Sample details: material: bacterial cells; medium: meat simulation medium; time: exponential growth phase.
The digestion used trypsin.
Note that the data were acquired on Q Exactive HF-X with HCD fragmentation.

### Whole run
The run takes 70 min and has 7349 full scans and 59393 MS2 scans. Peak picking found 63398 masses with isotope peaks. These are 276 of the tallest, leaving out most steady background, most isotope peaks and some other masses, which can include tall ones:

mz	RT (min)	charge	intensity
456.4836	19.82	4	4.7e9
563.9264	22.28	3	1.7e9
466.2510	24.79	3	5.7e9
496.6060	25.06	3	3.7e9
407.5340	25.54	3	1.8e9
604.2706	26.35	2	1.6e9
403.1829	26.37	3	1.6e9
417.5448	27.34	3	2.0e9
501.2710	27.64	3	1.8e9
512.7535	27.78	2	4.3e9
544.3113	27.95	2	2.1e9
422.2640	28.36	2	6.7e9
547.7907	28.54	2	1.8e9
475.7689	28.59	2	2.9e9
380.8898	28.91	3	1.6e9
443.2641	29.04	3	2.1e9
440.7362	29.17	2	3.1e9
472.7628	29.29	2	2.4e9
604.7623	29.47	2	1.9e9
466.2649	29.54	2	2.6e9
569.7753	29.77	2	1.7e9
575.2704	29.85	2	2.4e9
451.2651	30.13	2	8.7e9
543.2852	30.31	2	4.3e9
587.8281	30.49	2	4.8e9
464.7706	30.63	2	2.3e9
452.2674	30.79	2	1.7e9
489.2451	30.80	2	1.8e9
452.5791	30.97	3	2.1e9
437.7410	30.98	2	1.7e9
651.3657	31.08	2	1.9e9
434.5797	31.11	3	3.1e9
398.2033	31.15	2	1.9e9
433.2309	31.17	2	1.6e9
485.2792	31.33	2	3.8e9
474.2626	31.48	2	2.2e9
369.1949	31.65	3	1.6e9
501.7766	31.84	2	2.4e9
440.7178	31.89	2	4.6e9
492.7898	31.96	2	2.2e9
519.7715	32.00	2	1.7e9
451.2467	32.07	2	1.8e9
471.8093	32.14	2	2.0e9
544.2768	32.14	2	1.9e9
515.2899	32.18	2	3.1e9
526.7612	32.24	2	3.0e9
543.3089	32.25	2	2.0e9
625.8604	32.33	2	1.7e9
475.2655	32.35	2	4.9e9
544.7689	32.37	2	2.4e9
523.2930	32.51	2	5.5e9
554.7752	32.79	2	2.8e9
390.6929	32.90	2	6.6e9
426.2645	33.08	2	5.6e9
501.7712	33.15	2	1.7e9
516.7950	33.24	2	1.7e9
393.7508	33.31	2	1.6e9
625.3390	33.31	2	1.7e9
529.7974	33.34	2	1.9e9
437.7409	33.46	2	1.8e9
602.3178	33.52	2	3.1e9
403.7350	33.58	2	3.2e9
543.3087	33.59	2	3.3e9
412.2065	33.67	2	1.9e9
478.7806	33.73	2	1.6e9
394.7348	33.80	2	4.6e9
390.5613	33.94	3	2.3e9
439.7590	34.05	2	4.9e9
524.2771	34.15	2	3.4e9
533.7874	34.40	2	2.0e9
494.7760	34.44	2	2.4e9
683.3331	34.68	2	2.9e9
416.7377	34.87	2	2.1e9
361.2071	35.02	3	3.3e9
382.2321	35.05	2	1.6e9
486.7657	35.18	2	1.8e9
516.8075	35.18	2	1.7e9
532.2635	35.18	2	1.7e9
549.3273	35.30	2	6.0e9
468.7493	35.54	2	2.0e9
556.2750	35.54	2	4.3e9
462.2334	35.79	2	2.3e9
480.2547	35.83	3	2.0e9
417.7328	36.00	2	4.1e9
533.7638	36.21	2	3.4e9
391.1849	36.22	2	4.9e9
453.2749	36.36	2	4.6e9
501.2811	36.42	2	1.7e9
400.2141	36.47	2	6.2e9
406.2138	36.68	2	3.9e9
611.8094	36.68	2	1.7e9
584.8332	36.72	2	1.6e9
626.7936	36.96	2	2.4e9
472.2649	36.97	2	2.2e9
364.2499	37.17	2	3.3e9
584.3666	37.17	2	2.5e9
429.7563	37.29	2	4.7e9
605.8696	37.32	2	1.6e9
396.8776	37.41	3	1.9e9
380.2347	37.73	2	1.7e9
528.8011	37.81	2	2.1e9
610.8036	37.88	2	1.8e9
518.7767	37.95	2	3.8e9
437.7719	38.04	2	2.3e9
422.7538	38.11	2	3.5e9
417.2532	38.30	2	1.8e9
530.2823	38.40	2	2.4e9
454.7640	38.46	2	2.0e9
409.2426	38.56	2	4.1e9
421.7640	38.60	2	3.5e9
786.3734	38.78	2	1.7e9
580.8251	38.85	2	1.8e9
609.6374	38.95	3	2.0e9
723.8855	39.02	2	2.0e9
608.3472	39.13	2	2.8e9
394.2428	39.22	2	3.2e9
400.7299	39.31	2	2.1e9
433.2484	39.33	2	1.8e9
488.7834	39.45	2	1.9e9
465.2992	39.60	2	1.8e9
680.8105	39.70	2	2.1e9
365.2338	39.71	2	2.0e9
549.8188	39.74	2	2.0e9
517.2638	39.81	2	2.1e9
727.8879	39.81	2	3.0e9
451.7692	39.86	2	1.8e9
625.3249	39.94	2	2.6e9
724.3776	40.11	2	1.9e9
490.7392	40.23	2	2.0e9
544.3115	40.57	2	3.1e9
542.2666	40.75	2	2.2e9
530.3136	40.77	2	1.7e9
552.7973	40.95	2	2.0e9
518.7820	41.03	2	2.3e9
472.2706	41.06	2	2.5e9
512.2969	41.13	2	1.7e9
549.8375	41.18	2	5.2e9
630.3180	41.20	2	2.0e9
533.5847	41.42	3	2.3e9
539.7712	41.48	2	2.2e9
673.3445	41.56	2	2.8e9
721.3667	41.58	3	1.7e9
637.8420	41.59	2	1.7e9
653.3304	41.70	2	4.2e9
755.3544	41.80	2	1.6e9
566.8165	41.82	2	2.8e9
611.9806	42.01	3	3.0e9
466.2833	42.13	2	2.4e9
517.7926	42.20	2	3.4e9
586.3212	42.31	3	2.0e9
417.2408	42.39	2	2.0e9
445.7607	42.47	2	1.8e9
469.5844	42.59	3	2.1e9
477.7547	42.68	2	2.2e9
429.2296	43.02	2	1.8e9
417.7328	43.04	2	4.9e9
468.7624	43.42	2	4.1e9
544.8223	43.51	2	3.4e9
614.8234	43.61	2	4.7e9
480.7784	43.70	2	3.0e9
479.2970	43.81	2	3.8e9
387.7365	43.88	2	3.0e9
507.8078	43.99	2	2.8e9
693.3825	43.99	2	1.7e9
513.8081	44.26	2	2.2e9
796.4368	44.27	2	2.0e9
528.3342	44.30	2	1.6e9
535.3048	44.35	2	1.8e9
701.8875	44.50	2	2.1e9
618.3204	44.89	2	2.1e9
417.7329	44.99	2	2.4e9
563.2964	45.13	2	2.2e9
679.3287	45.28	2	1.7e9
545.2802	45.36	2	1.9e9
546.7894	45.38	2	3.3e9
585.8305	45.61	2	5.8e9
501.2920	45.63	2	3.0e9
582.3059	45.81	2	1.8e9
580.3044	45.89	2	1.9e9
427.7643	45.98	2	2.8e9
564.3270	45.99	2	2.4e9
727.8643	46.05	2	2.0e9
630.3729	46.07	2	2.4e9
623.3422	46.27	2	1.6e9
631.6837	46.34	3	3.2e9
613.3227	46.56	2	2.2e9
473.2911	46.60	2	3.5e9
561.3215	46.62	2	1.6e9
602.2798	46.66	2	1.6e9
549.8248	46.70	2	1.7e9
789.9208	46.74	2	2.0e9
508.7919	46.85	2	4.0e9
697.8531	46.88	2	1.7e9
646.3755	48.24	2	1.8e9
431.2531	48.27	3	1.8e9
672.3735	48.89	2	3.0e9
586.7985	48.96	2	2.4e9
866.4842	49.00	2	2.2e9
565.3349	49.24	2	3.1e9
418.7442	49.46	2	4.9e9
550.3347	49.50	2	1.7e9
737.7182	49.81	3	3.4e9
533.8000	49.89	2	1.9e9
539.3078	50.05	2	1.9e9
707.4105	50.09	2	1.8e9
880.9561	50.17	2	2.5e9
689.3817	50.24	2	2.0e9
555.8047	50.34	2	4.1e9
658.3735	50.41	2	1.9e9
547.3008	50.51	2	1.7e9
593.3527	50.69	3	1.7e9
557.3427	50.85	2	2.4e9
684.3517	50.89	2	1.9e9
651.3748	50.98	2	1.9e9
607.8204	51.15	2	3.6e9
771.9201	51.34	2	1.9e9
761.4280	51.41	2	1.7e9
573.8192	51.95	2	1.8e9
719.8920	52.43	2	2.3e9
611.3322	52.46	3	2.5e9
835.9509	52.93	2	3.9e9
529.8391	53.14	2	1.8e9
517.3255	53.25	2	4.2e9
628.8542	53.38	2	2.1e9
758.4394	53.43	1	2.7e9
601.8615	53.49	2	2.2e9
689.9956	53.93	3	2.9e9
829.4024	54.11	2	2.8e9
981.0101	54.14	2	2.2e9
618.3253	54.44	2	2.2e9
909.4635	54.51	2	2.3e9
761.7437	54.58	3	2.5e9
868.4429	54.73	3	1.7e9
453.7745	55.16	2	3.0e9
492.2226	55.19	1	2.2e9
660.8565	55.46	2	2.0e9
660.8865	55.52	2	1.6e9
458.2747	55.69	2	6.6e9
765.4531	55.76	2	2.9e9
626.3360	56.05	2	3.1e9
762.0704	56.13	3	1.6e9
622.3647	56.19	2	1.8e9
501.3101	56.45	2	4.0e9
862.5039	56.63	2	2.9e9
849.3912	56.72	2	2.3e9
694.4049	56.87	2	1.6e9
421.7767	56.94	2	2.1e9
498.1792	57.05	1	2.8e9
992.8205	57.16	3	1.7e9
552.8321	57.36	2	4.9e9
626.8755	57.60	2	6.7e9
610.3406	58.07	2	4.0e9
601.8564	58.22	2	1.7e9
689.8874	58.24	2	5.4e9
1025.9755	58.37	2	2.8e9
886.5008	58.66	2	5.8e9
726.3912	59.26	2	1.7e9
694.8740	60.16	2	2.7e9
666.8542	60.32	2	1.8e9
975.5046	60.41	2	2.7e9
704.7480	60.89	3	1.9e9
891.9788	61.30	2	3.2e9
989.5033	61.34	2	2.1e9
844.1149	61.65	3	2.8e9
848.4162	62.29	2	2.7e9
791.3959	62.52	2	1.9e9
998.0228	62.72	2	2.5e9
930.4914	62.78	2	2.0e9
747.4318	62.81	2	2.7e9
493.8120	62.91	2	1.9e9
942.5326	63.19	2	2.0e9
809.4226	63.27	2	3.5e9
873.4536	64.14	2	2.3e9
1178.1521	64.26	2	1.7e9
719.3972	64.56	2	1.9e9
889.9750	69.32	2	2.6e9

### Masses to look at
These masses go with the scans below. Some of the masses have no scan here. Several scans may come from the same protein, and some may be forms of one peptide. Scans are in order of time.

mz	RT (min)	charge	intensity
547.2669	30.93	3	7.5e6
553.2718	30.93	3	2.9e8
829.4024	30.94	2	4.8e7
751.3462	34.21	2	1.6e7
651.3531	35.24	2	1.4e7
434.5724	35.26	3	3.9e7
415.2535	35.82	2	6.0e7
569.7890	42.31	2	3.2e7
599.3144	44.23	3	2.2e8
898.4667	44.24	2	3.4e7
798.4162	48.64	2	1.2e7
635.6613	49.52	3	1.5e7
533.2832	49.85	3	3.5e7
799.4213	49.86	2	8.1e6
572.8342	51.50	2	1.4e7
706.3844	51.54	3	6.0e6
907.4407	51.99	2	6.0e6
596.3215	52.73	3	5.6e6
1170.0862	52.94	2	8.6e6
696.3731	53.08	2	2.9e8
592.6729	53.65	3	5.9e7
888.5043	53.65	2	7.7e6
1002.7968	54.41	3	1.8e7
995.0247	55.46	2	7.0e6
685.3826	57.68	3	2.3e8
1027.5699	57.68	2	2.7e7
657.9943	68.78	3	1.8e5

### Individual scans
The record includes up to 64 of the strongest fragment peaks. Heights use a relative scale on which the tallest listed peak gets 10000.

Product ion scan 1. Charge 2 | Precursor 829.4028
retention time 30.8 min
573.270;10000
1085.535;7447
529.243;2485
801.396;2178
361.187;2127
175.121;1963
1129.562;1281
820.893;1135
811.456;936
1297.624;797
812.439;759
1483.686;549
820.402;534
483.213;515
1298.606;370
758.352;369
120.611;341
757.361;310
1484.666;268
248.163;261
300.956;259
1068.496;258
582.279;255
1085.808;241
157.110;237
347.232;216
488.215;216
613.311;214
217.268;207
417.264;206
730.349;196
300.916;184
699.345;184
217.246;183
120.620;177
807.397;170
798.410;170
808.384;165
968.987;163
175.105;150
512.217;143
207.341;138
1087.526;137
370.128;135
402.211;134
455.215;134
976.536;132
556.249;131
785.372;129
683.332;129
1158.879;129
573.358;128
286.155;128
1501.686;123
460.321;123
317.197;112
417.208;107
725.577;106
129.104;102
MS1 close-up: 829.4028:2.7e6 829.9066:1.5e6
Ions assigned: y1 +R = 175.121; y3 +AD = 361.187; y5 +PD = 573.270; y11 = 1129.562; y15 = 1501.686; b2 +RE = 286.155; b5 +GAD = 529.243; b7 +AV = 699.345; b11 = 1085.535; b13 +PD = 1297.624; b15 +AD = 1483.686; y1-18 = 157.110; y5-17 = 556.249; y13-17 = 1298.606; y15-17 = 1484.666; b5-17 = 512.217; precursor-18^2+ = 820.402; precursor-17^2+ = 820.893
Rank 1: REGADAVVATDPDADR 0.99
Source protein: Phosphoglucomutase (C122C_0454, A0ABP2B375)

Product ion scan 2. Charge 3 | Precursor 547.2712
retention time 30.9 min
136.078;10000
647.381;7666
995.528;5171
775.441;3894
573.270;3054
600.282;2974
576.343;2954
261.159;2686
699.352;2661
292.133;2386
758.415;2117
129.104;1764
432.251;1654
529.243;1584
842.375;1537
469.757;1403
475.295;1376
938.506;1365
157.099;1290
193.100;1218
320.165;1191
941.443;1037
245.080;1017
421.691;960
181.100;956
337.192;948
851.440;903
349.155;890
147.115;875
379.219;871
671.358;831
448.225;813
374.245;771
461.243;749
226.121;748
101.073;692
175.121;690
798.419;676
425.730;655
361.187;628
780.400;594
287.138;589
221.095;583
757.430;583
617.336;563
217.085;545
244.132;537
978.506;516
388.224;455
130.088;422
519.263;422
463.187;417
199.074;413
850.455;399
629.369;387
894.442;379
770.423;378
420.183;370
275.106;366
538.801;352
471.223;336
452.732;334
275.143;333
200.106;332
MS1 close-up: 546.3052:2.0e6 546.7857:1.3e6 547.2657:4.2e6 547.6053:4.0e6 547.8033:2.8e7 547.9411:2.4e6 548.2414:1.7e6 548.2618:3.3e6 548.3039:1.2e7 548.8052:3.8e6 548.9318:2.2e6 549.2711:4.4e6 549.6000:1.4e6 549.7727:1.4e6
Ions assigned: y1 +R = 175.121; y3 +AD = 361.187; y3^2+ = 181.100; y5 +PD = 573.270; y5^2+ = 287.138; y8 +ATD[-18.0106] = 842.375; y8^2+ = 421.691; y9 +V = 941.443; y9^2+ = 471.223; b5 = 529.243; b6 +A = 600.282; b7 +V = 699.352; b8 +V = 798.419; b6-17^2+ = 292.133; b9-18 = 851.440; a7 = 671.358; a8 = 770.423
Rank 1: REGADAVVATD[-18.0106]PDADR 0.20 or REGADAVVAT[-18.0106]DPDADR 0.20
The peaks do not settle the modification site.
Source protein: Phosphoglucomutase (C122C_0454, A0ABP2B375), if the peptide is right

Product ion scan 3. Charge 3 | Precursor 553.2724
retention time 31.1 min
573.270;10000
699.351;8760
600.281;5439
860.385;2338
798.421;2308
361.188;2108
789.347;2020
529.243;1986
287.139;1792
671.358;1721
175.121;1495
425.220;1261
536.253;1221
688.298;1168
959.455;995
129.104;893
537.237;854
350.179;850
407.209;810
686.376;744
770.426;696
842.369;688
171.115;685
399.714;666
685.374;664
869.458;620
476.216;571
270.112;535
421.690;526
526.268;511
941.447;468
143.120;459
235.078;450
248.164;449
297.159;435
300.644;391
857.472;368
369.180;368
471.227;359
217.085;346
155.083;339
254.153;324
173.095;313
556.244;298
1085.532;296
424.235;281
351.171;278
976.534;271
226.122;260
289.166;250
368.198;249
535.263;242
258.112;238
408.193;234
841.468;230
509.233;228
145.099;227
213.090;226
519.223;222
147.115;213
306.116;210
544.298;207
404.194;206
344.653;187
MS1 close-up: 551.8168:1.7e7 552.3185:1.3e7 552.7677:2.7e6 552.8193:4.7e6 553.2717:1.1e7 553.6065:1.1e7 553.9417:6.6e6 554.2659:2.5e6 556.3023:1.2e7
Same neutral mass as scan 1, at another charge and at about the same time. Recurring here: scan 1's b5, b7, b11, y1, y3 and y5.
Ions assigned: y1 +R = 175.121; y3 +AD = 361.188; y4 +D = 476.216; y5 +P = 573.270; y5^2+ = 287.139; y6 +D = 688.298; y6^2+ = 344.653; y7 +T = 789.347; y8 +A = 860.385; y9 +V = 959.455; b5 = 529.243; b6 +A = 600.281; b6^2+ = 300.644; b7 +V = 699.351; b7^2+ = 350.179; b8 +V = 798.421; b8^2+ = 399.714; b9 +A = 869.458; b11 +TD = 1085.532; y5-17 = 556.244; y8-18 = 842.369; y8-18^2+ = 421.690; y9-18 = 941.447; y9-18^2+ = 471.227; a7 = 671.358; a8 = 770.426; a9 = 841.468; AV-28 internal = 143.120; AT-28 internal = 145.099; AT-18 internal = 155.083; AV internal = 171.115; AT internal = 173.095; DP internal = 213.090; TD internal = 217.085; EGA internal = 258.112
Rank 1: REGADAVVATDPDADR 0.99
Source protein: Phosphoglucomutase (C122C_0454, A0ABP2B375)

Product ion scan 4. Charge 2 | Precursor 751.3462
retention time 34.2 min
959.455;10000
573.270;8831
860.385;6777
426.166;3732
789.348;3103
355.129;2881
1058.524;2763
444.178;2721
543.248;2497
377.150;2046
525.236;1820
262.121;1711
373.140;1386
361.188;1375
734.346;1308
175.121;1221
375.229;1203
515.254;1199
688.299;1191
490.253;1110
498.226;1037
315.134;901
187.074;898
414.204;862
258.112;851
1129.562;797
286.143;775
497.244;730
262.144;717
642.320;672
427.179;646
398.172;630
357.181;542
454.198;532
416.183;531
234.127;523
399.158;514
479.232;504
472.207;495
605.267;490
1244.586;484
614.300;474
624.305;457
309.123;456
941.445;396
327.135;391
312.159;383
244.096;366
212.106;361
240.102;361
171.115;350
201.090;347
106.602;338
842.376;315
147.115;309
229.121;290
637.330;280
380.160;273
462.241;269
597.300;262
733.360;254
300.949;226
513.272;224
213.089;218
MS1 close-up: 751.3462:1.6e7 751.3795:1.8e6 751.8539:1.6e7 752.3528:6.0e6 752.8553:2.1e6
Compared with scan 1, this peptide measures about 156.11 Da lighter. Shared peaks include that scan's y1, y3, y5 and y11. Moved by the same mass: scan 1's b5 to 373.140 (b4 here).
Ions assigned: y1 +R = 175.121; y3 +AD = 361.188; y5 +PD = 573.270; y6 +D = 688.299; y7 +T = 789.348; y8 +A = 860.385; y9 +V = 959.455; y10 +V = 1058.524; y11 +A = 1129.562; y12 +D = 1244.586; b2 +EG = 187.074; b3 +A = 258.112; b4 +D = 373.140; b5 +A = 444.178; b6 +V = 543.248; b7 +V = 642.320; y8-18 = 842.376; y9-18 = 941.445; b3-18 = 240.102; b4-18 = 355.129; b5-18 = 426.166; b6-18 = 525.236; b7-18 = 624.305; a5 = 416.183; a6 = 515.254; AV internal = 171.115; DP internal = 213.089; GAD internal = 244.096; DAV internal = 286.143; GADA internal = 315.134; ADAV internal = 357.181; DPDA internal = 399.158
Rank 1: EGADAVVATDPDADR 0.90
Source protein: Phosphoglucomutase (C122C_0454, A0ABP2B375)

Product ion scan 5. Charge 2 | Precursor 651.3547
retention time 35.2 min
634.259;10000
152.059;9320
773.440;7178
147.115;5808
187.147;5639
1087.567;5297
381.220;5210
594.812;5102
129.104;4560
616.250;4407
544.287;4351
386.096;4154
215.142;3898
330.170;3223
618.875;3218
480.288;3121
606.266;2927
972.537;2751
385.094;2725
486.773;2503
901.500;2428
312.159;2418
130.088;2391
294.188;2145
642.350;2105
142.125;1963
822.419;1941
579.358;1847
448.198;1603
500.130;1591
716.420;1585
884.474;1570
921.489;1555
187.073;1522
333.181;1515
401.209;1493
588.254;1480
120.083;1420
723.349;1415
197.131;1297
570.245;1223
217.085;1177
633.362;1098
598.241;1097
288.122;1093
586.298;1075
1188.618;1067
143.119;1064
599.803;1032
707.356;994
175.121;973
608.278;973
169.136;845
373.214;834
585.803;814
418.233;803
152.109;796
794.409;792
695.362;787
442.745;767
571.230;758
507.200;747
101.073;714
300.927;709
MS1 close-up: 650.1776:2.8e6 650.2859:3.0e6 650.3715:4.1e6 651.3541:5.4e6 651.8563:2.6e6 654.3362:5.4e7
Ions assigned: y1 +K = 147.115; y2 +F = 294.188; y3 +S = 381.220; y4 +V = 480.288; y5 +V = 579.358; y6 +H = 716.420; y7 +G = 773.440; y8 +Q = 901.500; y9 +A = 972.537; y9^2+ = 486.773; y10 +D = 1087.567; y10^2+ = 544.287; y11 +T = 1188.618; y11^2+ = 594.812; b2 +LT = 215.142; b3 +D = 330.170; b4 +A = 401.209; b7 +QGH = 723.349; b8 +V = 822.419; b9 +V = 921.489; y1-18 = 129.104; y1-17 = 130.088; y8-17 = 884.474; y8-17^2+ = 442.745; y11-18^2+ = 585.803; y11-17^2+ = 586.298; b2-18 = 197.131; b3-18 = 312.159; a2 = 187.147; a4 = 373.214; precursor-18^2+ = 642.350; DA internal = 187.073; TD internal = 217.085; TDA internal = 288.122; immonium Q = 101.073; immonium F = 120.083
Rank 1: LTDAQGHVVSFK 0.99
Source protein: ClpB protein (C122C_0485, A0ABM9V2D3)

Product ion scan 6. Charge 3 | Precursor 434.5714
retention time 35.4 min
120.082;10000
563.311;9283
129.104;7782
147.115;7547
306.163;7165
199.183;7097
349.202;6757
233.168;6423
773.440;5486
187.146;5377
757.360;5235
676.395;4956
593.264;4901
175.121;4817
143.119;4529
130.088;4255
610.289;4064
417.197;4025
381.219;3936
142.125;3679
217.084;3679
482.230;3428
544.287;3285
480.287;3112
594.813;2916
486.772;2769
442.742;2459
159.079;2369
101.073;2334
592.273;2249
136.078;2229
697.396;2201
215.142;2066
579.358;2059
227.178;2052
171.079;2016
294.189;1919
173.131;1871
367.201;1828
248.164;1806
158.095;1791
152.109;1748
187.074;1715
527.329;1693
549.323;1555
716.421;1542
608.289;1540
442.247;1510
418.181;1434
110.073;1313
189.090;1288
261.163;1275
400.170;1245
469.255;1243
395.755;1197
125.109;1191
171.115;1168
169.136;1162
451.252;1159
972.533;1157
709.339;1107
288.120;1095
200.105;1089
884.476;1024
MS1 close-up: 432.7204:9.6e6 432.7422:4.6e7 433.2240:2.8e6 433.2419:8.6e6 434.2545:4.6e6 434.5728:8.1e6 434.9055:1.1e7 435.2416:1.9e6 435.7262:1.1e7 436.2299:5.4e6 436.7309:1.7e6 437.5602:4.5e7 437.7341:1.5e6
Same neutral mass as scan 5, at another charge and at about the same time. The peaks in common include scan 5's y4, y5, y6, y7, y9, y9^2+, y10^2+ and y11^2+.
Ions assigned: y1 +K = 147.115; y3 +SF = 381.219; y4 +V = 480.287; y5 +V = 579.358; y6 +H = 716.421; y7 +G = 773.440; y8^2+ +Q = 451.252; y9 +A = 972.533; y9^2+ = 486.772; y10^2+ +D = 544.287; y11^2+ +T = 594.813; b2 +LT = 215.142; y1-18 = 129.104; y1-17 = 130.088; y8-17 = 884.476; y8-18^2+ = 442.247; y8-17^2+ = 442.742; a2 = 187.146; TDA internal = 288.120; immonium Q = 101.073; immonium H = 110.073; immonium F = 120.082
Rank 1: LTDAQGHVVSFK 0.99
Source protein: ClpB protein (C122C_0485, A0ABM9V2D3)

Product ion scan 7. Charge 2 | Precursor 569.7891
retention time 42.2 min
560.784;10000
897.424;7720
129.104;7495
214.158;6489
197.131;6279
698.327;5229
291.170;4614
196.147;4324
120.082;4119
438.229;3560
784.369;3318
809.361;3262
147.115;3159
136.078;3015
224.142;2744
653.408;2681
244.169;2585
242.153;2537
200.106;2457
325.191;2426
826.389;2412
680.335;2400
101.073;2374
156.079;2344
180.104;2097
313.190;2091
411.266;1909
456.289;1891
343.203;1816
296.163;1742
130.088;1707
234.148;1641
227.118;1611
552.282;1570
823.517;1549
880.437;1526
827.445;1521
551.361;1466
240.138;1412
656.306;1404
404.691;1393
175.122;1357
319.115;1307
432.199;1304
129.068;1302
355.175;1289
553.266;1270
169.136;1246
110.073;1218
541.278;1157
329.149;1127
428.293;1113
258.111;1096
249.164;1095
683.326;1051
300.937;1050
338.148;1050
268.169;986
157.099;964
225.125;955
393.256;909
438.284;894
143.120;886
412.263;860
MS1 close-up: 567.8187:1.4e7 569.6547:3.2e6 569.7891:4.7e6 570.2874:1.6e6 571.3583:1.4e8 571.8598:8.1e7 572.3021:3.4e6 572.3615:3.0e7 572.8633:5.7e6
Ions assigned: y1 +K = 147.115; y2 +S = 234.148; y3 +G = 291.170; y6 +EMF = 698.327; y7 +Q = 826.389; y8 +A = 897.424; b2 +QL = 242.153; b3 +A = 313.190; y1-18 = 129.104; y1-17 = 130.088; y7-17 = 809.361; y7-18^2+ = 404.691; b2-18 = 224.142; b2-17 = 225.125; b3-17 = 296.163; b5-18 = 552.282; b5-17 = 553.266; b6-18 = 683.326; a1 = 101.073; a2 = 214.158; precursor-18^2+ = 560.784; AQ internal = 200.106; QE internal = 258.111; AQE internal = 329.149; immonium F = 120.082
Rank 1: QLAQEMFGSK 0.99
Source protein: ClpB protein (C122C_0485, A0ABM9V2D3)

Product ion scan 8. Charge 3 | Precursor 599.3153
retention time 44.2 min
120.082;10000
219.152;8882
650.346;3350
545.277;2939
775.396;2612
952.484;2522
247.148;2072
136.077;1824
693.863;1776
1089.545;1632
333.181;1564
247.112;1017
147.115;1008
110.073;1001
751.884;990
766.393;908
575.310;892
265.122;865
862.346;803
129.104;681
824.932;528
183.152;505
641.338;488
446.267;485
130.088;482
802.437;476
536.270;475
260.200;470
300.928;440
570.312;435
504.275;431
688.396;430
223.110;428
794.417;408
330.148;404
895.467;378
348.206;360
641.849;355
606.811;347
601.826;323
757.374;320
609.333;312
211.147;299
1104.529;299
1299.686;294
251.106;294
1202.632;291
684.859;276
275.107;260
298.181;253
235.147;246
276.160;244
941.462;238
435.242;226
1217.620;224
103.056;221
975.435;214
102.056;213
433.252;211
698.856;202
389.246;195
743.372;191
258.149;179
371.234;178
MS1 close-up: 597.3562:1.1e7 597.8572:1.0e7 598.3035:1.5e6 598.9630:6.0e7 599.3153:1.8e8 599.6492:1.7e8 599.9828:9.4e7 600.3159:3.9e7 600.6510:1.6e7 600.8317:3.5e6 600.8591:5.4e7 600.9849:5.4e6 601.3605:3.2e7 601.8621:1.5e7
Ions assigned: y1 +K = 147.115; y2 +E = 276.160; y3 +G = 333.181; y4 +I = 446.267; y5 +Y = 609.333; y7 +GQ = 794.417; y8 +T = 895.467; y9 +G = 952.484; y10 +H = 1089.545; y10^2+ = 545.277; y11 +L = 1202.632; y11^2+ = 601.826; y12 +P = 1299.686; y12^2+ = 650.346; y13^2+ +S = 693.863; y14^2+ +Y = 775.396; y15^2+ +V = 824.932; b2 +FV = 247.148; y1-18 = 129.104; y1-17 = 130.088; y2-18 = 258.149; y10-18^2+ = 536.270; y12-18^2+ = 641.338; y13-18^2+ = 684.859; y14-18^2+ = 766.393; b14-18^2+ = 751.884; a2 = 219.152; PL-28 internal = 183.152; PL internal = 211.147; YS-28 internal = 223.110; YS internal = 251.106; SPL internal = 298.181; PLH internal = 348.206; SPLH internal = 435.242; immonium E = 102.056; immonium H = 110.073; immonium F = 120.082; immonium Y = 136.077
Rank 1: FVYSPLHGTGQYIGEK 0.99
Source protein: Phosphoglucomutase (C122C_0454, A0ABP2B375)

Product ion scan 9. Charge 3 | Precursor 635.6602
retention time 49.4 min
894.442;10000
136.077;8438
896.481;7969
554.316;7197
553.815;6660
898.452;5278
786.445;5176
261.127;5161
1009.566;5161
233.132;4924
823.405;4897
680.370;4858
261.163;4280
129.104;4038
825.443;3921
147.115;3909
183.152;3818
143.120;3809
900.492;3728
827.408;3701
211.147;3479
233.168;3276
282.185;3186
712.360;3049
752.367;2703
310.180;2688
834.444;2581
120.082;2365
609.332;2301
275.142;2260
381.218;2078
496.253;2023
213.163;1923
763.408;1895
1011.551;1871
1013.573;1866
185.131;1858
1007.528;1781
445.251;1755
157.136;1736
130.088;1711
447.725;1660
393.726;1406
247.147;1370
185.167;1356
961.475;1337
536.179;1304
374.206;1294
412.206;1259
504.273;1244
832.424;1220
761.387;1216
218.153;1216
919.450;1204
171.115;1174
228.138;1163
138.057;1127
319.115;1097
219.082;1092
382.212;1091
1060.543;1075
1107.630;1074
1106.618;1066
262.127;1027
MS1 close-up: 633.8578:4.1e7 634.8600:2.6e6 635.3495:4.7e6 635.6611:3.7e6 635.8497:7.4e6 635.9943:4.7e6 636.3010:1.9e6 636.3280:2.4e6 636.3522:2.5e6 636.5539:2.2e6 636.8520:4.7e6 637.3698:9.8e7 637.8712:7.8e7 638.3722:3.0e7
Ions assigned: y1 +K = 147.115; y2 +A = 218.153; y3 +Y = 381.218; y5 +ID = 609.332; y6 +A = 680.370; y7 +M[+15.9949] = 827.408; y8 +A = 898.452; b7 = 752.367; b8 +A = 823.405; b8^2+ = 412.206; b9 +A = 894.442; b9^2+ = 447.725; b10 +L = 1007.528; b10^2+ = 504.273; y1-18 = 129.104; y1-17 = 130.088; y7-64 = 763.408; y8-64 = 834.444; b5-17^2+ = 275.142; immonium Y = 136.077
Rank 1: KPNPEDAAALAM[+15.9949]AIDYAK 0.99
Source protein: Phosphoglucomutase (C122C_0454, A0ABP2B375)
Another precursor seems to contribute: YPLALTDSVYK [z=2] - b2 = 261.127; y2 = 310.180; b4 = 445.251; y6 = 712.360; y7 = 825.443; y8 = 896.481; y9 = 1009.566; y10 = 1106.618

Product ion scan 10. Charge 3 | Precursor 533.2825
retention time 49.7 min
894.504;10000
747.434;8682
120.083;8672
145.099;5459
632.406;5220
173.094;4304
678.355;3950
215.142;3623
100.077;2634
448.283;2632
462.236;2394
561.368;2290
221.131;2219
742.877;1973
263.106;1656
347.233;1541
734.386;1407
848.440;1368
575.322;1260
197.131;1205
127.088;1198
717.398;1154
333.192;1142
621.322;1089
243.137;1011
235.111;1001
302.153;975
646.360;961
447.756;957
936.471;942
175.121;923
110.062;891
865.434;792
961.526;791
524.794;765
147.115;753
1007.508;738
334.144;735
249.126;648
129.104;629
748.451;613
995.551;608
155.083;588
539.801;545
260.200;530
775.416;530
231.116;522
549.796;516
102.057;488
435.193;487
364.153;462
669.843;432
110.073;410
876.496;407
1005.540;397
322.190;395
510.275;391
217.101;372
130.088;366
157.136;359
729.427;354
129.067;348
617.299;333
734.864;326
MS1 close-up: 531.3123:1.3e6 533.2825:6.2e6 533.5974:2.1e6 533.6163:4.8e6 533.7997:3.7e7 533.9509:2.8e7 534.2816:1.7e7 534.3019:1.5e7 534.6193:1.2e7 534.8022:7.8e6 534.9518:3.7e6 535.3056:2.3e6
Ions assigned: y1 +R = 175.121; y5 = 678.355; y6 +P = 775.416; y8^2+ +FR = 539.801; y9^2+ +Y = 621.322; y11^2+ +EN = 742.877; b2 +LE = 243.137; y10-17^2+ = 669.843; a2 = 215.142; immonium E = 102.057; immonium F = 120.083
Rank 1: LENYFRPEFLNR 0.99
Source protein: ClpB protein (C122C_0485, A0ABM9V2D3)
Another precursor seems to contribute: ATFDALTSLK [z=2] - y1 = 147.115; b2 = 173.094; y2 = 260.200; y3 = 347.233; b4 = 435.193; y4 = 448.283; y5 = 561.368; y6 = 632.406; y7 = 747.434; y8 = 894.504; y9 = 995.551

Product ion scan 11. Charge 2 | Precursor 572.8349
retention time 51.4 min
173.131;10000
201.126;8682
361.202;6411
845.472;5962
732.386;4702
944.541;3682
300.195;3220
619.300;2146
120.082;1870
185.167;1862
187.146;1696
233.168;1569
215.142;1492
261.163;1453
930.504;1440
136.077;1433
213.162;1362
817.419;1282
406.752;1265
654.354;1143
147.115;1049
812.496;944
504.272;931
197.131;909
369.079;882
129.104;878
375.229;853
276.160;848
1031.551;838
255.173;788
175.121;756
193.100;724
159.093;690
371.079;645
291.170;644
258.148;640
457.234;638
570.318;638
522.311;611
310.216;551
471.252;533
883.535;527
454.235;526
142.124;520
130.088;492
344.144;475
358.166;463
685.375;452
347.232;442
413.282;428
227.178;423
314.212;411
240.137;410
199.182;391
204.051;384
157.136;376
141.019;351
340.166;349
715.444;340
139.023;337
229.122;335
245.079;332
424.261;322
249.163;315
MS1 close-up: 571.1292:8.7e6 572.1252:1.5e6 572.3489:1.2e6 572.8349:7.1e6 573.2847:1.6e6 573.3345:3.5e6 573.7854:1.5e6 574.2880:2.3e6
Ions assigned: y1 +K = 147.115; y2 +E = 276.160; y3 +V = 375.229; y4 +E = 504.272; y5 +D = 619.300; y6 +I = 732.386; y7 +L = 845.472; y8 +V = 944.541; b2 +SL = 201.126; b3 +V = 300.195; b4 +L = 413.282; y1-18 = 129.104; y1-17 = 130.088; y2-18 = 258.148; a2 = 173.131; LV-28 internal = 185.167; LI-28 internal = 199.182; LV internal = 213.162; LI internal = 227.178; ID internal = 229.122; DE internal = 245.079; IDE internal = 358.166; IDEV internal = 457.234; LIDE internal = 471.252
Rank 1: SLVLIDEVEK 0.99
Source protein: ClpB protein (C122C_0485, A0ABM9V2D3)

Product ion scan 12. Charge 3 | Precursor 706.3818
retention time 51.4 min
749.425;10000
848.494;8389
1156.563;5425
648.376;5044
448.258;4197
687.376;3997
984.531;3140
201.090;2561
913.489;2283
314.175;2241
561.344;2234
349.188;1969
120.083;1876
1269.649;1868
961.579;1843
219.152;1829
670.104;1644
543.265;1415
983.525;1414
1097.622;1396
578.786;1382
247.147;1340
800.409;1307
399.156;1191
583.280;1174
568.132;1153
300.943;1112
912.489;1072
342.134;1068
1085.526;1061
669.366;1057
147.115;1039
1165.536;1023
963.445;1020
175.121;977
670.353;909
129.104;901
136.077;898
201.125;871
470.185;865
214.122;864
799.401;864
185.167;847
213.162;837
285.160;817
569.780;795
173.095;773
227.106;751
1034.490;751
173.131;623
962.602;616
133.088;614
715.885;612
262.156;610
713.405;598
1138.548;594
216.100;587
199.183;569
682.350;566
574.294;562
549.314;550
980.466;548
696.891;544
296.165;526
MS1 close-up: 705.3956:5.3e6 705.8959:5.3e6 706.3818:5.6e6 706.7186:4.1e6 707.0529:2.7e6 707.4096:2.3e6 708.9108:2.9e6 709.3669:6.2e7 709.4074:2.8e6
Ions assigned: y1 +R = 175.121; y2 +S = 262.156; y3 +S = 349.188; y4 +V = 448.258; y5 +I = 561.344; y6 +S = 648.376; y7 +T = 749.425; y8 +V = 848.494; y9 +I = 961.579; y14^2+ = 715.885; b5 = 574.294; b6 +L = 687.376; b10 = 1085.526; b10^2+ = 543.265; b11 +A = 1156.563; b11^2+ = 578.786; b12 +I = 1269.649; b6-18 = 669.366; b6-17 = 670.353; b11-18 = 1138.548; b11-18^2+ = 569.780; VT-28 internal = 173.131; IV-28 internal = 185.167; VT internal = 201.125; IV internal = 213.162; TN internal = 216.100; PE internal = 227.106; PEN[+0.9840] internal = 342.134; PEN[+0.9840]G internal = 399.156; PEN[+0.9840]GAI internal = 583.280
Rank 1: KETNTLPEN[+0.9840]GAIVTSIVSSR 0.95
Source protein: Phosphoglucomutase (C122C_0454, A0ABP2B375)

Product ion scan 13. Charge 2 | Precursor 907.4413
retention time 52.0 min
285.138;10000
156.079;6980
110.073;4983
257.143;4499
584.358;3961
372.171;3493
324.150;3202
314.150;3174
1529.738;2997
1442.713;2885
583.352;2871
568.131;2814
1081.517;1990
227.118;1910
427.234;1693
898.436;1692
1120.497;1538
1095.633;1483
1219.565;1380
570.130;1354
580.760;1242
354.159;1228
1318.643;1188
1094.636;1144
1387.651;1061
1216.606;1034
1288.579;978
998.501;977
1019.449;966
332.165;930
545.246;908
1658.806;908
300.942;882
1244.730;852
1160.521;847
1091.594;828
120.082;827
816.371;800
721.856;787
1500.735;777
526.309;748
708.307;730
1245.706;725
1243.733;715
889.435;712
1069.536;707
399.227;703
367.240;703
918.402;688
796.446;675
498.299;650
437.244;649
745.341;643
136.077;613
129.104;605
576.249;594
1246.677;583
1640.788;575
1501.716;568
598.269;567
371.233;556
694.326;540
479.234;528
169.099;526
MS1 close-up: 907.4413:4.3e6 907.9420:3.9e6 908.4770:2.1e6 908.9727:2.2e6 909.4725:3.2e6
Ions assigned: y1 +H = 156.079; y2 +A = 227.118; y3 +S = 314.150; y4 +L = 427.234; y5 +V = 526.309; y8 +AAQ = 796.446; y10 +SD = 998.501; y11 +A = 1069.536; y12 +F = 1216.606; y14 +PE = 1442.713; y14^2+ = 721.856; y15 +S = 1529.738; b2 +HF = 285.138; b3 +S = 372.171; b5 +PE = 598.269; b6 +F = 745.341; b7 +A = 816.371; b10^2+ +SDA = 545.246; b11 +A = 1160.521; b11^2+ = 580.760; b12 +Q = 1288.579; b13 +V = 1387.651; b13^2+ = 694.326; b14 +L = 1500.735; b16 +SA = 1658.806; b3-18 = 354.159; b16-18 = 1640.788; a2 = 257.143; precursor-18^2+ = 898.436; FSP internal = 332.165; VLSA internal = 371.233; immonium H = 110.073; immonium F = 120.082
Rank 1: HFSPEFASDAAQVLSAH 0.99
Source protein: Phosphoglucomutase (C122C_0454, A0ABP2B375)

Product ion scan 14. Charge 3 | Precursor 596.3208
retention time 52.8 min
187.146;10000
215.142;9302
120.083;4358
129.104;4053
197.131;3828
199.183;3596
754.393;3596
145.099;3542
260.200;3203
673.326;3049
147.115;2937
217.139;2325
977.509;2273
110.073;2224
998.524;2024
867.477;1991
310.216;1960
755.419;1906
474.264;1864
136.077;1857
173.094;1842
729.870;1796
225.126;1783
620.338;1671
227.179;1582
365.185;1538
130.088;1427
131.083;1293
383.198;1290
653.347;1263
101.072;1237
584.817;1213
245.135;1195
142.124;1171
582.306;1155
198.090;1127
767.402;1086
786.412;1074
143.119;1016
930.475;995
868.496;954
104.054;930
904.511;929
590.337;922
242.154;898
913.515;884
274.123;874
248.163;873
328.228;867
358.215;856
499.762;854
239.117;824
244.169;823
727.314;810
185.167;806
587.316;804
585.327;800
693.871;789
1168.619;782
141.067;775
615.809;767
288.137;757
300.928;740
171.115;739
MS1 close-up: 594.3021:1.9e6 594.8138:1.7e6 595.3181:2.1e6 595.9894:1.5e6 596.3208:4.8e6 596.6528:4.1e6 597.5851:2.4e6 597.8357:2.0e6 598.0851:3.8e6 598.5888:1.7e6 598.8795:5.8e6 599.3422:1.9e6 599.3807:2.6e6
Ions assigned: y1 +K = 147.115; y2 +P = 244.169; y3 +N = 358.215; y5 +SH = 582.306; y6 +A = 653.347; y7 +T = 754.393; y8 +I = 867.477; y9 +M = 998.524; y9^2+ = 499.762; y11 +GI = 1168.619; y11^2+ = 584.817; y12^2+ +A = 620.338; y13^2+ +F = 693.871; y1-18 = 129.104; y1-17 = 130.088; b2-18 = 225.126; b4-18 = 383.198; a2 = 215.142; AGI internal = 242.154; immonium M = 104.054; immonium H = 110.073; immonium F = 120.083
Rank 1: ELGTFAGIMITASHNPK 0.99
Source protein: Phosphoglucomutase (C122C_0454, A0ABP2B375)

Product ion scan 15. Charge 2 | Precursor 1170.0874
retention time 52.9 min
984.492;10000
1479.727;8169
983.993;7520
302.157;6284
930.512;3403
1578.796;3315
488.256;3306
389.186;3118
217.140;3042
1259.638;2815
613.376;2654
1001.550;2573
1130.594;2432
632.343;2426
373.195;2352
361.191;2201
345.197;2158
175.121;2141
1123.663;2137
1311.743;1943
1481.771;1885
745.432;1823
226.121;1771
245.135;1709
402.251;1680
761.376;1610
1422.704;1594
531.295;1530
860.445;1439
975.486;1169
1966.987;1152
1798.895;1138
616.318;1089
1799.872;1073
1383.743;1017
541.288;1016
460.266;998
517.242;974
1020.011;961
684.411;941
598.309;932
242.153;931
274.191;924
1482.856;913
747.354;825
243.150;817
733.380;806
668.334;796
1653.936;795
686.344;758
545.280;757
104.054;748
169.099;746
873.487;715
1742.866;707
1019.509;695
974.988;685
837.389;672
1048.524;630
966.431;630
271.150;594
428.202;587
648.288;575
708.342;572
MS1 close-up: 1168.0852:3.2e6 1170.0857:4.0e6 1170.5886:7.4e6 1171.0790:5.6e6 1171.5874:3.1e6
Ions assigned: y1 +R = 175.121; y2 +V = 274.191; y3 +Q = 402.251; y4 +E = 531.295; y5 +T = 632.343; y6 +L = 745.432; y7 +Q = 873.487; y8 +G = 930.512; y9 +A = 1001.550; y10 +E = 1130.594; y11 +E = 1259.638; y12 +Y = 1422.704; y13 +G = 1479.727; y14 +V = 1578.796; y16 +GY = 1798.895; y18 +PA = 1966.987; y18^2+ = 983.993; y19^2+ +A = 1019.509; b2 +MI = 245.135; b3 +G = 302.157; b4 +A = 373.195; b6 +PA = 541.288; b7 +G = 598.309; b8 +Y = 761.376; b9 +V = 860.445; y18-18^2+ = 974.988; y18-17^2+ = 975.486; a2 = 217.140; a4 = 345.197; a8 = 733.380; AP internal = 169.099; GAP internal = 226.121; QL internal = 242.153; PAGY internal = 389.186; PAGYV internal = 488.256; PAGYVG internal = 545.280; immonium M = 104.054; y18^2+ isotope = 984.492; y19^2+ isotope = 1020.011
Rank 1: MIGAPAGYVGYEEAGQLTEQVR 0.99
Source protein: ClpB protein (C122C_0485, A0ABM9V2D3)
Another precursor seems to contribute: ELTDQVTAGISTPATGLAPQGLAK [z=2] - y6 = 613.376; y7 = 684.411; b6 = 686.344; y12 = 1123.663; y14 = 1311.743; y18 = 1653.936

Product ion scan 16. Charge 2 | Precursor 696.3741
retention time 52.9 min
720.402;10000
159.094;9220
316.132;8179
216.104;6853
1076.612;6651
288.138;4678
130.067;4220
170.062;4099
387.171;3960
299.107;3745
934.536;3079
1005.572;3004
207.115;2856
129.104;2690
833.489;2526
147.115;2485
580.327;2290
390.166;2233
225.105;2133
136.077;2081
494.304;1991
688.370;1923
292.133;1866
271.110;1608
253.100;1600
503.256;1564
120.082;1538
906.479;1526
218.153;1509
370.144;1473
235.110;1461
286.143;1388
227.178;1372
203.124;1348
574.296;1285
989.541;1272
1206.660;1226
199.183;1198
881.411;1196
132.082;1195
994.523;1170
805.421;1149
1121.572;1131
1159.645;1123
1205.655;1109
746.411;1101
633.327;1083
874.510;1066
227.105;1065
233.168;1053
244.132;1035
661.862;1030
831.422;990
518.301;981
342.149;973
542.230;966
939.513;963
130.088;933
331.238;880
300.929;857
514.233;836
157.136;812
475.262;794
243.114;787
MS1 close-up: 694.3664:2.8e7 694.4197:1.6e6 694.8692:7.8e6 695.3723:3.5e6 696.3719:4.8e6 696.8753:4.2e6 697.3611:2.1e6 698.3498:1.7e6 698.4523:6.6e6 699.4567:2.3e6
Ions assigned: y1 +K = 147.115; y2 +A = 218.153; y3 +L = 331.238; y4 +Y = 494.304; y6 +PE = 720.402; y7 +L = 833.489; y8 +T = 934.536; y9 +A = 1005.572; y10 +A = 1076.612; y11 +E = 1205.655; b2 +WE = 316.132; b3 +A = 387.171; y1-18 = 129.104; y1-17 = 130.088; a2 = 288.138; PE internal = 227.105; AAT internal = 244.132; LPEY internal = 503.256; PEYLA internal = 574.296; immonium Y = 136.077; immonium W = 159.094; y11 isotope = 1206.660
Rank 1: WEAATLPEYLAK 0.99
Source protein: Phosphoglucomutase (C122C_0454, A0ABP2B375)

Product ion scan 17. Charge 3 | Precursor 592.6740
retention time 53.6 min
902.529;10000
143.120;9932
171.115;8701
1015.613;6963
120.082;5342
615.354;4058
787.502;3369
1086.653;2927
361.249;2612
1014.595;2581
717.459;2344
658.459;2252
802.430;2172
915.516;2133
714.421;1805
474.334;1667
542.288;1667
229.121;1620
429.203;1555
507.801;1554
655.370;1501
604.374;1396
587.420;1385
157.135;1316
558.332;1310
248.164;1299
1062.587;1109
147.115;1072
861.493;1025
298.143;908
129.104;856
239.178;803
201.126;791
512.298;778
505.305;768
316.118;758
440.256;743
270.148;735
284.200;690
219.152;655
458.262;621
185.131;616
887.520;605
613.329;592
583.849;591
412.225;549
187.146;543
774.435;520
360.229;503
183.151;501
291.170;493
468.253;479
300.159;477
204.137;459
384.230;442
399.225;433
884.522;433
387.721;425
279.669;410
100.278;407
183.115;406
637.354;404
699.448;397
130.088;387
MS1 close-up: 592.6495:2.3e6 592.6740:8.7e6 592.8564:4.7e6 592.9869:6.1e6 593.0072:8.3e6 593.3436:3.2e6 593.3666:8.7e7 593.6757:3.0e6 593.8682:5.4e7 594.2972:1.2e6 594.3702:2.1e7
Ions assigned: y1 +K = 147.115; y2 +G = 204.137; y4 +GV = 360.229; y6 +PT = 558.332; y6^2+ = 279.669; y7 +G = 615.354; y8 +V = 714.421; y9 +F = 861.493; b8 = 802.430; b9 +L = 915.516; b9^2+ = 458.262; b10 +F = 1062.587; y1-18 = 129.104; y1-17 = 130.088; b7-18 = 637.354; a8 = 774.435; a9 = 887.520; PTGVG internal = 412.225; immonium F = 120.082
Rank 1: SGRPIGSFLFVGPTGVGK 0.90
Source protein: ClpB protein (C122C_0485, A0ABM9V2D3)
Another precursor seems to contribute: VAIDEALILTK [z=2] - b2 = 171.115; y2 = 248.164; b3 = 284.200; y3 = 361.249; b4 = 399.225; y4 = 474.334; y5 = 587.420; y6 = 658.459; y7 = 787.502; y8 = 902.529; y9 = 1015.613; y10 = 1086.653

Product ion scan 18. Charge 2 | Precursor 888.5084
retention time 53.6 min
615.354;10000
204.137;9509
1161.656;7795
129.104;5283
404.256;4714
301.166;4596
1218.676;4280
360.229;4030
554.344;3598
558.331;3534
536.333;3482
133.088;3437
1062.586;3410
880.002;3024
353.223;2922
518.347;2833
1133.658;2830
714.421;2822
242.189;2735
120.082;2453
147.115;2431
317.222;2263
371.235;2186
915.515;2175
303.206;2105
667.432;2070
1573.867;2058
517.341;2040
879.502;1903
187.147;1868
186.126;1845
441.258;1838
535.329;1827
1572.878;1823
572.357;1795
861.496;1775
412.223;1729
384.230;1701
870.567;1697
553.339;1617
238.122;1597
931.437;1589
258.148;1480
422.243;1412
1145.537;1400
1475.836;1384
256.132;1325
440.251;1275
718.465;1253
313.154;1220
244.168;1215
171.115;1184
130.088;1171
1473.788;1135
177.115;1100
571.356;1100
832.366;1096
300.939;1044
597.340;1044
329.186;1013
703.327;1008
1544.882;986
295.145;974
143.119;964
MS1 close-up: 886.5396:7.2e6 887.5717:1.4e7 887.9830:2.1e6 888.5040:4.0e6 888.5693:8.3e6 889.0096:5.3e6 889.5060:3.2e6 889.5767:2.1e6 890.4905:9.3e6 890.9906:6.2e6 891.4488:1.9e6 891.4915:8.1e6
Same neutral mass as scan 17, in a different charge state and at about the same time. The peaks in common include that scan's b10, y1, y2, y4, y6, y7, y8 and y9.
Ions assigned: y1 +K = 147.115; y2 +G = 204.137; y3 +V = 303.206; y4 +G = 360.229; y6 +PT = 558.331; y7 +G = 615.354; y8 +V = 714.421; y9 +F = 861.496; y15 = 1475.836; b3 +SGR = 301.166; b9 = 915.515; b10 +F = 1062.586; b11 +V = 1161.656; b12 +G = 1218.676; b16 = 1572.878; y1-18 = 129.104; y1-17 = 130.088; y2-18 = 186.126; y7-18 = 597.340; y9-18^2+ = 422.243; a11 = 1133.658; a16 = 1544.882; precursor-18^2+ = 879.502; IG-28 internal = 143.119; IG internal = 171.115; GPT-18 internal = 238.122; GPT internal = 256.132; IGS internal = 258.148; GPTG internal = 313.154; PTGVG internal = 412.223; immonium F = 120.082; precursor-18^2+ isotope = 880.002
Rank 1: SGRPIGSFLFVGPTGVGK 0.99
Source protein: ClpB protein (C122C_0485, A0ABM9V2D3)

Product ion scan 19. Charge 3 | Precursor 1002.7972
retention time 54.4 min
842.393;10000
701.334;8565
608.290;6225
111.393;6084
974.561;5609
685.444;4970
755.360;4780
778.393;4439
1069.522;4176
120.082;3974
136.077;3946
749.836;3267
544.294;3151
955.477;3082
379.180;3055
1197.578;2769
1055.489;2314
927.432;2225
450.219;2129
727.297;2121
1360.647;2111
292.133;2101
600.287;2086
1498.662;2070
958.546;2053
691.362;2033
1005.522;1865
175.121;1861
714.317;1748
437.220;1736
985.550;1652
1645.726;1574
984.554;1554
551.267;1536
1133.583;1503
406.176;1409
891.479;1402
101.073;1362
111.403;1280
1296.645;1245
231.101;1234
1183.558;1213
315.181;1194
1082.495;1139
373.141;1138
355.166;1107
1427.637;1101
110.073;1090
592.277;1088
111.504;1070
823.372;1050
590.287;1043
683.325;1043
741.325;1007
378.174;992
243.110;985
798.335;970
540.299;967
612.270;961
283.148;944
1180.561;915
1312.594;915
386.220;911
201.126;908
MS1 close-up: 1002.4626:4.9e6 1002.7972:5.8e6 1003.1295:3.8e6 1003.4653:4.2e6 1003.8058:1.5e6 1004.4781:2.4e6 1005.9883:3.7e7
Ions assigned: y1 +R = 175.121; y3 +GM[+15.9949] = 379.180; y4 +A = 450.219; y5 +T = 551.267; y6 +G = 608.290; y7 +F = 755.360; y8 +S = 842.393; y9 +L = 955.477; y10 +N = 1069.522; y11 +Q = 1197.578; y12 +Y = 1360.647; b4 = 437.220; b5 +Y = 600.287; b6 +T = 701.334; b8 +PE = 927.432; b9 +Q = 1055.489; b10 +Q = 1183.558; b10^2+ = 592.277; b11 +E = 1312.594; b12 +D = 1427.637; b12^2+ = 714.317; b13 +A = 1498.662; b13^2+ = 749.836; b14 +F = 1645.726; b14^2+ = 823.372; b18^2+ = 1082.495; y3-64 = 315.181; y4-64 = 386.220; y6-64 = 544.294; y7-64 = 691.362; y8-64 = 778.393; y9-64 = 891.479; y10-64 = 1005.522; y11-64 = 1133.583; y11-17 = 1180.561; y11-18^2+ = 590.287; y12-64 = 1296.645; b6-18 = 683.325; b13-17^2+ = 741.325; a2 = 201.126; QN internal = 243.110; YQ internal = 292.133; PEQ internal = 355.166; QED internal = 373.141; YQN internal = 406.176; PEQQE internal = 612.270; PEQQED internal = 727.297; immonium Q = 101.073; immonium H = 110.073; immonium F = 120.082; immonium Y = 136.077
Rank 1: DLAHYTPEQQEDAFYQNLSFGTAGM[+15.9949]R isolated at M+1 0.99
Source protein: Phosphoglucomutase (C122C_0454, A0ABP2B375)

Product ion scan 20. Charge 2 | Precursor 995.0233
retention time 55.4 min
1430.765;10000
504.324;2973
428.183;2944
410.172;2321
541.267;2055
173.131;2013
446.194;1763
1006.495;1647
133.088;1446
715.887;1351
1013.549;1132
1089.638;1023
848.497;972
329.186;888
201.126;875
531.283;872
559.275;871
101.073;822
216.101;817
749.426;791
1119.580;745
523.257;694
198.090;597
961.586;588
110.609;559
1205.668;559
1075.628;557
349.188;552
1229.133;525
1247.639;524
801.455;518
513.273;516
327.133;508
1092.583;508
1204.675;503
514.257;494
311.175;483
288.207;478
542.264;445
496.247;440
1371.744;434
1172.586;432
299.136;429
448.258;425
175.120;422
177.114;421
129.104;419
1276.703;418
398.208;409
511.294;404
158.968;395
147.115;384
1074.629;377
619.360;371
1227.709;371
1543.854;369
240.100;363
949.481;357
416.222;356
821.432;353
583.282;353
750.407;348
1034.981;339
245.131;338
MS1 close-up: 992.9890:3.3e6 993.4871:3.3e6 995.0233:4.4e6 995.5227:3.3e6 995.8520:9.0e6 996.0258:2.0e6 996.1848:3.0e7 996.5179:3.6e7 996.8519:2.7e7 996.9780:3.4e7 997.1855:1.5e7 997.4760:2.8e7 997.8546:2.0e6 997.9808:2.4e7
Compared with scan 12, the neutral mass is about 128.09 Da lighter. Recurring here: that scan's y1, y3, y4, y7, y8, y9 and y14^2+. Moved by the same mass: scan 12's b5 to 446.194 (b4 here), b6 to 559.275 (b5 here).
Ions assigned: y1 +R = 175.120; y3 +SS = 349.188; y4 +V = 448.258; y7 +TSI = 749.426; y8 +V = 848.497; y9 +I = 961.586; y11 +GA = 1089.638; y12 +N[+0.9840] = 1204.675; y14 +PE = 1430.765; y14^2+ = 715.887; y15 +L = 1543.854; b4 = 446.194; b5 +L = 559.275; y2-17 = 245.131; b3-18 = 327.133; b4-18 = 428.183; b5-18 = 541.267; a5 = 531.283; VT-28 internal = 173.131; TN-18 internal = 198.090; VT internal = 201.126; TN internal = 216.101; NTL-18 internal = 311.175; NTL internal = 329.186; PEN[+0.9840]GAI internal = 583.282; y12 isotope = 1205.668
Rank 1: ETNTLPEN[+0.9840]GAIVTSIVSSR 0.99
Source protein: Phosphoglucomutase (C122C_0454, A0ABP2B375)

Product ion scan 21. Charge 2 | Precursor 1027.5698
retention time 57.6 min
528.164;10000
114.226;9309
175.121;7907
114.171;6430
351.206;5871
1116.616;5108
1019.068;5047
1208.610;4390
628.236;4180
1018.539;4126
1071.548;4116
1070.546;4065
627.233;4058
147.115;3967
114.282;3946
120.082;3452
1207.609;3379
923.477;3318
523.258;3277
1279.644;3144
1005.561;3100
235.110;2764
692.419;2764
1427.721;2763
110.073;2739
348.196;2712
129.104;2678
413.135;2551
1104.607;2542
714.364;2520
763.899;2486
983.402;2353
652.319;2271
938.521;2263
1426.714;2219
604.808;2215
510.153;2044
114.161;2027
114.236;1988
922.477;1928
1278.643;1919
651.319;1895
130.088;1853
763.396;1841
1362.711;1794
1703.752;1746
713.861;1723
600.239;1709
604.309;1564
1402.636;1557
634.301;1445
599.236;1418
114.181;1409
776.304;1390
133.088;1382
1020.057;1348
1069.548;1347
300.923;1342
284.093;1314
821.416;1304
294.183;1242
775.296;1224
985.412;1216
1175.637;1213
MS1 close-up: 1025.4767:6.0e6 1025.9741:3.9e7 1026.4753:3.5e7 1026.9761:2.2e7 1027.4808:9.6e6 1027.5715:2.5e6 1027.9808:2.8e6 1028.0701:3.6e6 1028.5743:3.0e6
Ions assigned: y1 +R = 175.121; y6 = 692.419; y10 = 1116.616; b2 +AY = 235.110; b3 +L = 348.196; b8 = 938.521; b12 = 1362.711; b6-18 = 651.319; b9-17 = 1018.539; immonium F = 120.082
Rank 1: AYLFSSLRPTPELSFAVR 0.90
Source protein: Phosphoglucomutase (C122C_0454, A0ABP2B375)

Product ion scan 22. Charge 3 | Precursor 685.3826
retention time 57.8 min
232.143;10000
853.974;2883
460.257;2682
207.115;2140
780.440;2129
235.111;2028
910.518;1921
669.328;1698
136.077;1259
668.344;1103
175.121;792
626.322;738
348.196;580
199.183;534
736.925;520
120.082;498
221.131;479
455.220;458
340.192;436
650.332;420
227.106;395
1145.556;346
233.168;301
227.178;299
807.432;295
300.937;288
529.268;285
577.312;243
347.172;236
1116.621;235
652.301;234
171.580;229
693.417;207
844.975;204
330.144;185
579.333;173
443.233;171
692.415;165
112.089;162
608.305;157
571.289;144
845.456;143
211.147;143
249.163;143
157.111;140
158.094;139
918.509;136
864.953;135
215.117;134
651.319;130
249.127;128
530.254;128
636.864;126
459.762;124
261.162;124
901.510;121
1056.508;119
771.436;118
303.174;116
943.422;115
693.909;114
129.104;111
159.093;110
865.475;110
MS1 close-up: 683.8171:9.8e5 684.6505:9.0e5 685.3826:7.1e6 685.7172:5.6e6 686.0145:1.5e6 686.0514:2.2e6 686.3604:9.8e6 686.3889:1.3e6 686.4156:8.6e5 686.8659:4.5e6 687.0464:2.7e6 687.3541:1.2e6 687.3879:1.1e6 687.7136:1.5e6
The same neutral mass as scan 21, in a different charge state and at about the same time. Recurring here: that scan's b2, b3, y1, y6 and y10.
Ions assigned: y1 +R = 175.121; y5 = 579.333; y6 +L = 692.415; y8 +PE = 918.509; y8^2+ = 459.762; y10 +PT = 1116.621; y11^2+ +R = 636.864; y13^2+ +SL = 736.925; y14^2+ +S = 780.440; y15^2+ +F = 853.974; y16^2+ +L = 910.518; b2 +AY = 235.111; b3 +L = 348.196; b6 +FSS = 669.328; y1-18 = 157.111; y1-17 = 158.094; y14-18^2+ = 771.436; y15-18^2+ = 844.975; y15-17^2+ = 845.456; y16-18^2+ = 901.510; b6-18 = 651.319; a2 = 207.115; PE internal = 227.106; LF-28 internal = 233.168; LF internal = 261.162; PEL internal = 340.192; immonium R-17 = 112.089; immonium F = 120.082; immonium Y = 136.077
Rank 1: AYLFSSLRPTPELSFAVR 0.99
Source protein: Phosphoglucomutase (C122C_0454, A0ABP2B375)

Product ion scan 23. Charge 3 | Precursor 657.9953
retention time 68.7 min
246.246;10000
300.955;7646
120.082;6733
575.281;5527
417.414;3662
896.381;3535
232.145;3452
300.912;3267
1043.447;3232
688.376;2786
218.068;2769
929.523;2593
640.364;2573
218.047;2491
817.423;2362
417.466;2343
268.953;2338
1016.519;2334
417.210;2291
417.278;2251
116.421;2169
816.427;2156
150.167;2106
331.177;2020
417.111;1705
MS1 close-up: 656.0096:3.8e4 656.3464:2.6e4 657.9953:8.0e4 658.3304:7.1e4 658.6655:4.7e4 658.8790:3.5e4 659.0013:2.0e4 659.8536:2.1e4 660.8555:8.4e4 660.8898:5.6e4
Ions assigned: y2 +GR = 232.145; y5 +LDD = 575.281; y6 +I = 688.376; y7 +Q = 816.427; y8 +L = 929.523; b8 = 896.381; b9 +F = 1043.447; immonium F = 120.082
Rank 1: AHPDVMNMFLQILDDGR 0.90
Source protein: ClpB protein (C122C_0485, A0ABM9V2D3)

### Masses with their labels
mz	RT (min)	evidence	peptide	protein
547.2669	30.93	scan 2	REGADAVVATD[-18.0106]PDADR (only a guess)	Phosphoglucomutase (A0ABP2B375), if the peptide is right
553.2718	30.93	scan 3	REGADAVVATDPDADR	Phosphoglucomutase (A0ABP2B375)
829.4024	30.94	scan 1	REGADAVVATDPDADR	Phosphoglucomutase (A0ABP2B375)
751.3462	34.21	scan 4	EGADAVVATDPDADR	Phosphoglucomutase (A0ABP2B375)
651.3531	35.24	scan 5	LTDAQGHVVSFK	ClpB protein (A0ABM9V2D3)
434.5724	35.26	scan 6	LTDAQGHVVSFK	ClpB protein (A0ABM9V2D3)
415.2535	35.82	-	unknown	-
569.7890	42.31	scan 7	QLAQEMFGSK	ClpB protein (A0ABM9V2D3)
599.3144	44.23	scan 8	FVYSPLHGTGQYIGEK	Phosphoglucomutase (A0ABP2B375)
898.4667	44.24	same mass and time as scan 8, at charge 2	FVYSPLHGTGQYIGEK	Phosphoglucomutase (A0ABP2B375)
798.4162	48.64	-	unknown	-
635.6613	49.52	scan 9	KPNPEDAAALAM[+15.9949]AIDYAK	Phosphoglucomutase (A0ABP2B375)
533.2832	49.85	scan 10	LENYFRPEFLNR	ClpB protein (A0ABM9V2D3)
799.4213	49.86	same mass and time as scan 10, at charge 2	LENYFRPEFLNR	ClpB protein (A0ABM9V2D3)
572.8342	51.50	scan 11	SLVLIDEVEK	ClpB protein (A0ABM9V2D3)
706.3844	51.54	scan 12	KETNTLPEN[+0.9840]GAIVTSIVSSR	Phosphoglucomutase (A0ABP2B375)
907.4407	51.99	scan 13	HFSPEFASDAAQVLSAH	Phosphoglucomutase (A0ABP2B375)
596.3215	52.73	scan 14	ELGTFAGIMITASHNPK	Phosphoglucomutase (A0ABP2B375)
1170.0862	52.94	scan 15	MIGAPAGYVGYEEAGQLTEQVR	ClpB protein (A0ABM9V2D3)
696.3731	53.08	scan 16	WEAATLPEYLAK	Phosphoglucomutase (A0ABP2B375)
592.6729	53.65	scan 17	SGRPIGSFLFVGPTGVGK	ClpB protein (A0ABM9V2D3)
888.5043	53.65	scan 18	SGRPIGSFLFVGPTGVGK	ClpB protein (A0ABM9V2D3)
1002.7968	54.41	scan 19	DLAHYTPEQQEDAFYQNLSFGTAGM[+15.9949]R isolated at M+1	Phosphoglucomutase (A0ABP2B375)
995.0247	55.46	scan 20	ETNTLPEN[+0.9840]GAIVTSIVSSR	Phosphoglucomutase (A0ABP2B375)
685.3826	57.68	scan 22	AYLFSSLRPTPELSFAVR	Phosphoglucomutase (A0ABP2B375)
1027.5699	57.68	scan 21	AYLFSSLRPTPELSFAVR	Phosphoglucomutase (A0ABP2B375)
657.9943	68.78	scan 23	AHPDVMNMFLQILDDGR	ClpB protein (A0ABM9V2D3)

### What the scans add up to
- Scans 1, 3, 4, 8, 9, 12, 13, 14, 16, 19, 20, 21 and 22: 11 peptides of Phosphoglucomutase (C122C_0454, A0ABP2B375). These scans cover residues 10-47, 93-109, 113-147, 226-241, 269-302 and 335-354 of its 566 residues. Scan 2 may belong here too.
- Scans 5, 6, 7, 10, 11, 15, 17, 18 and 23: 7 peptides of ClpB protein (C122C_0485, A0ABM9V2D3). These scans cover residues 418-435, 441-450, 470-491, 496-534 and 569-580 of its 687 residues.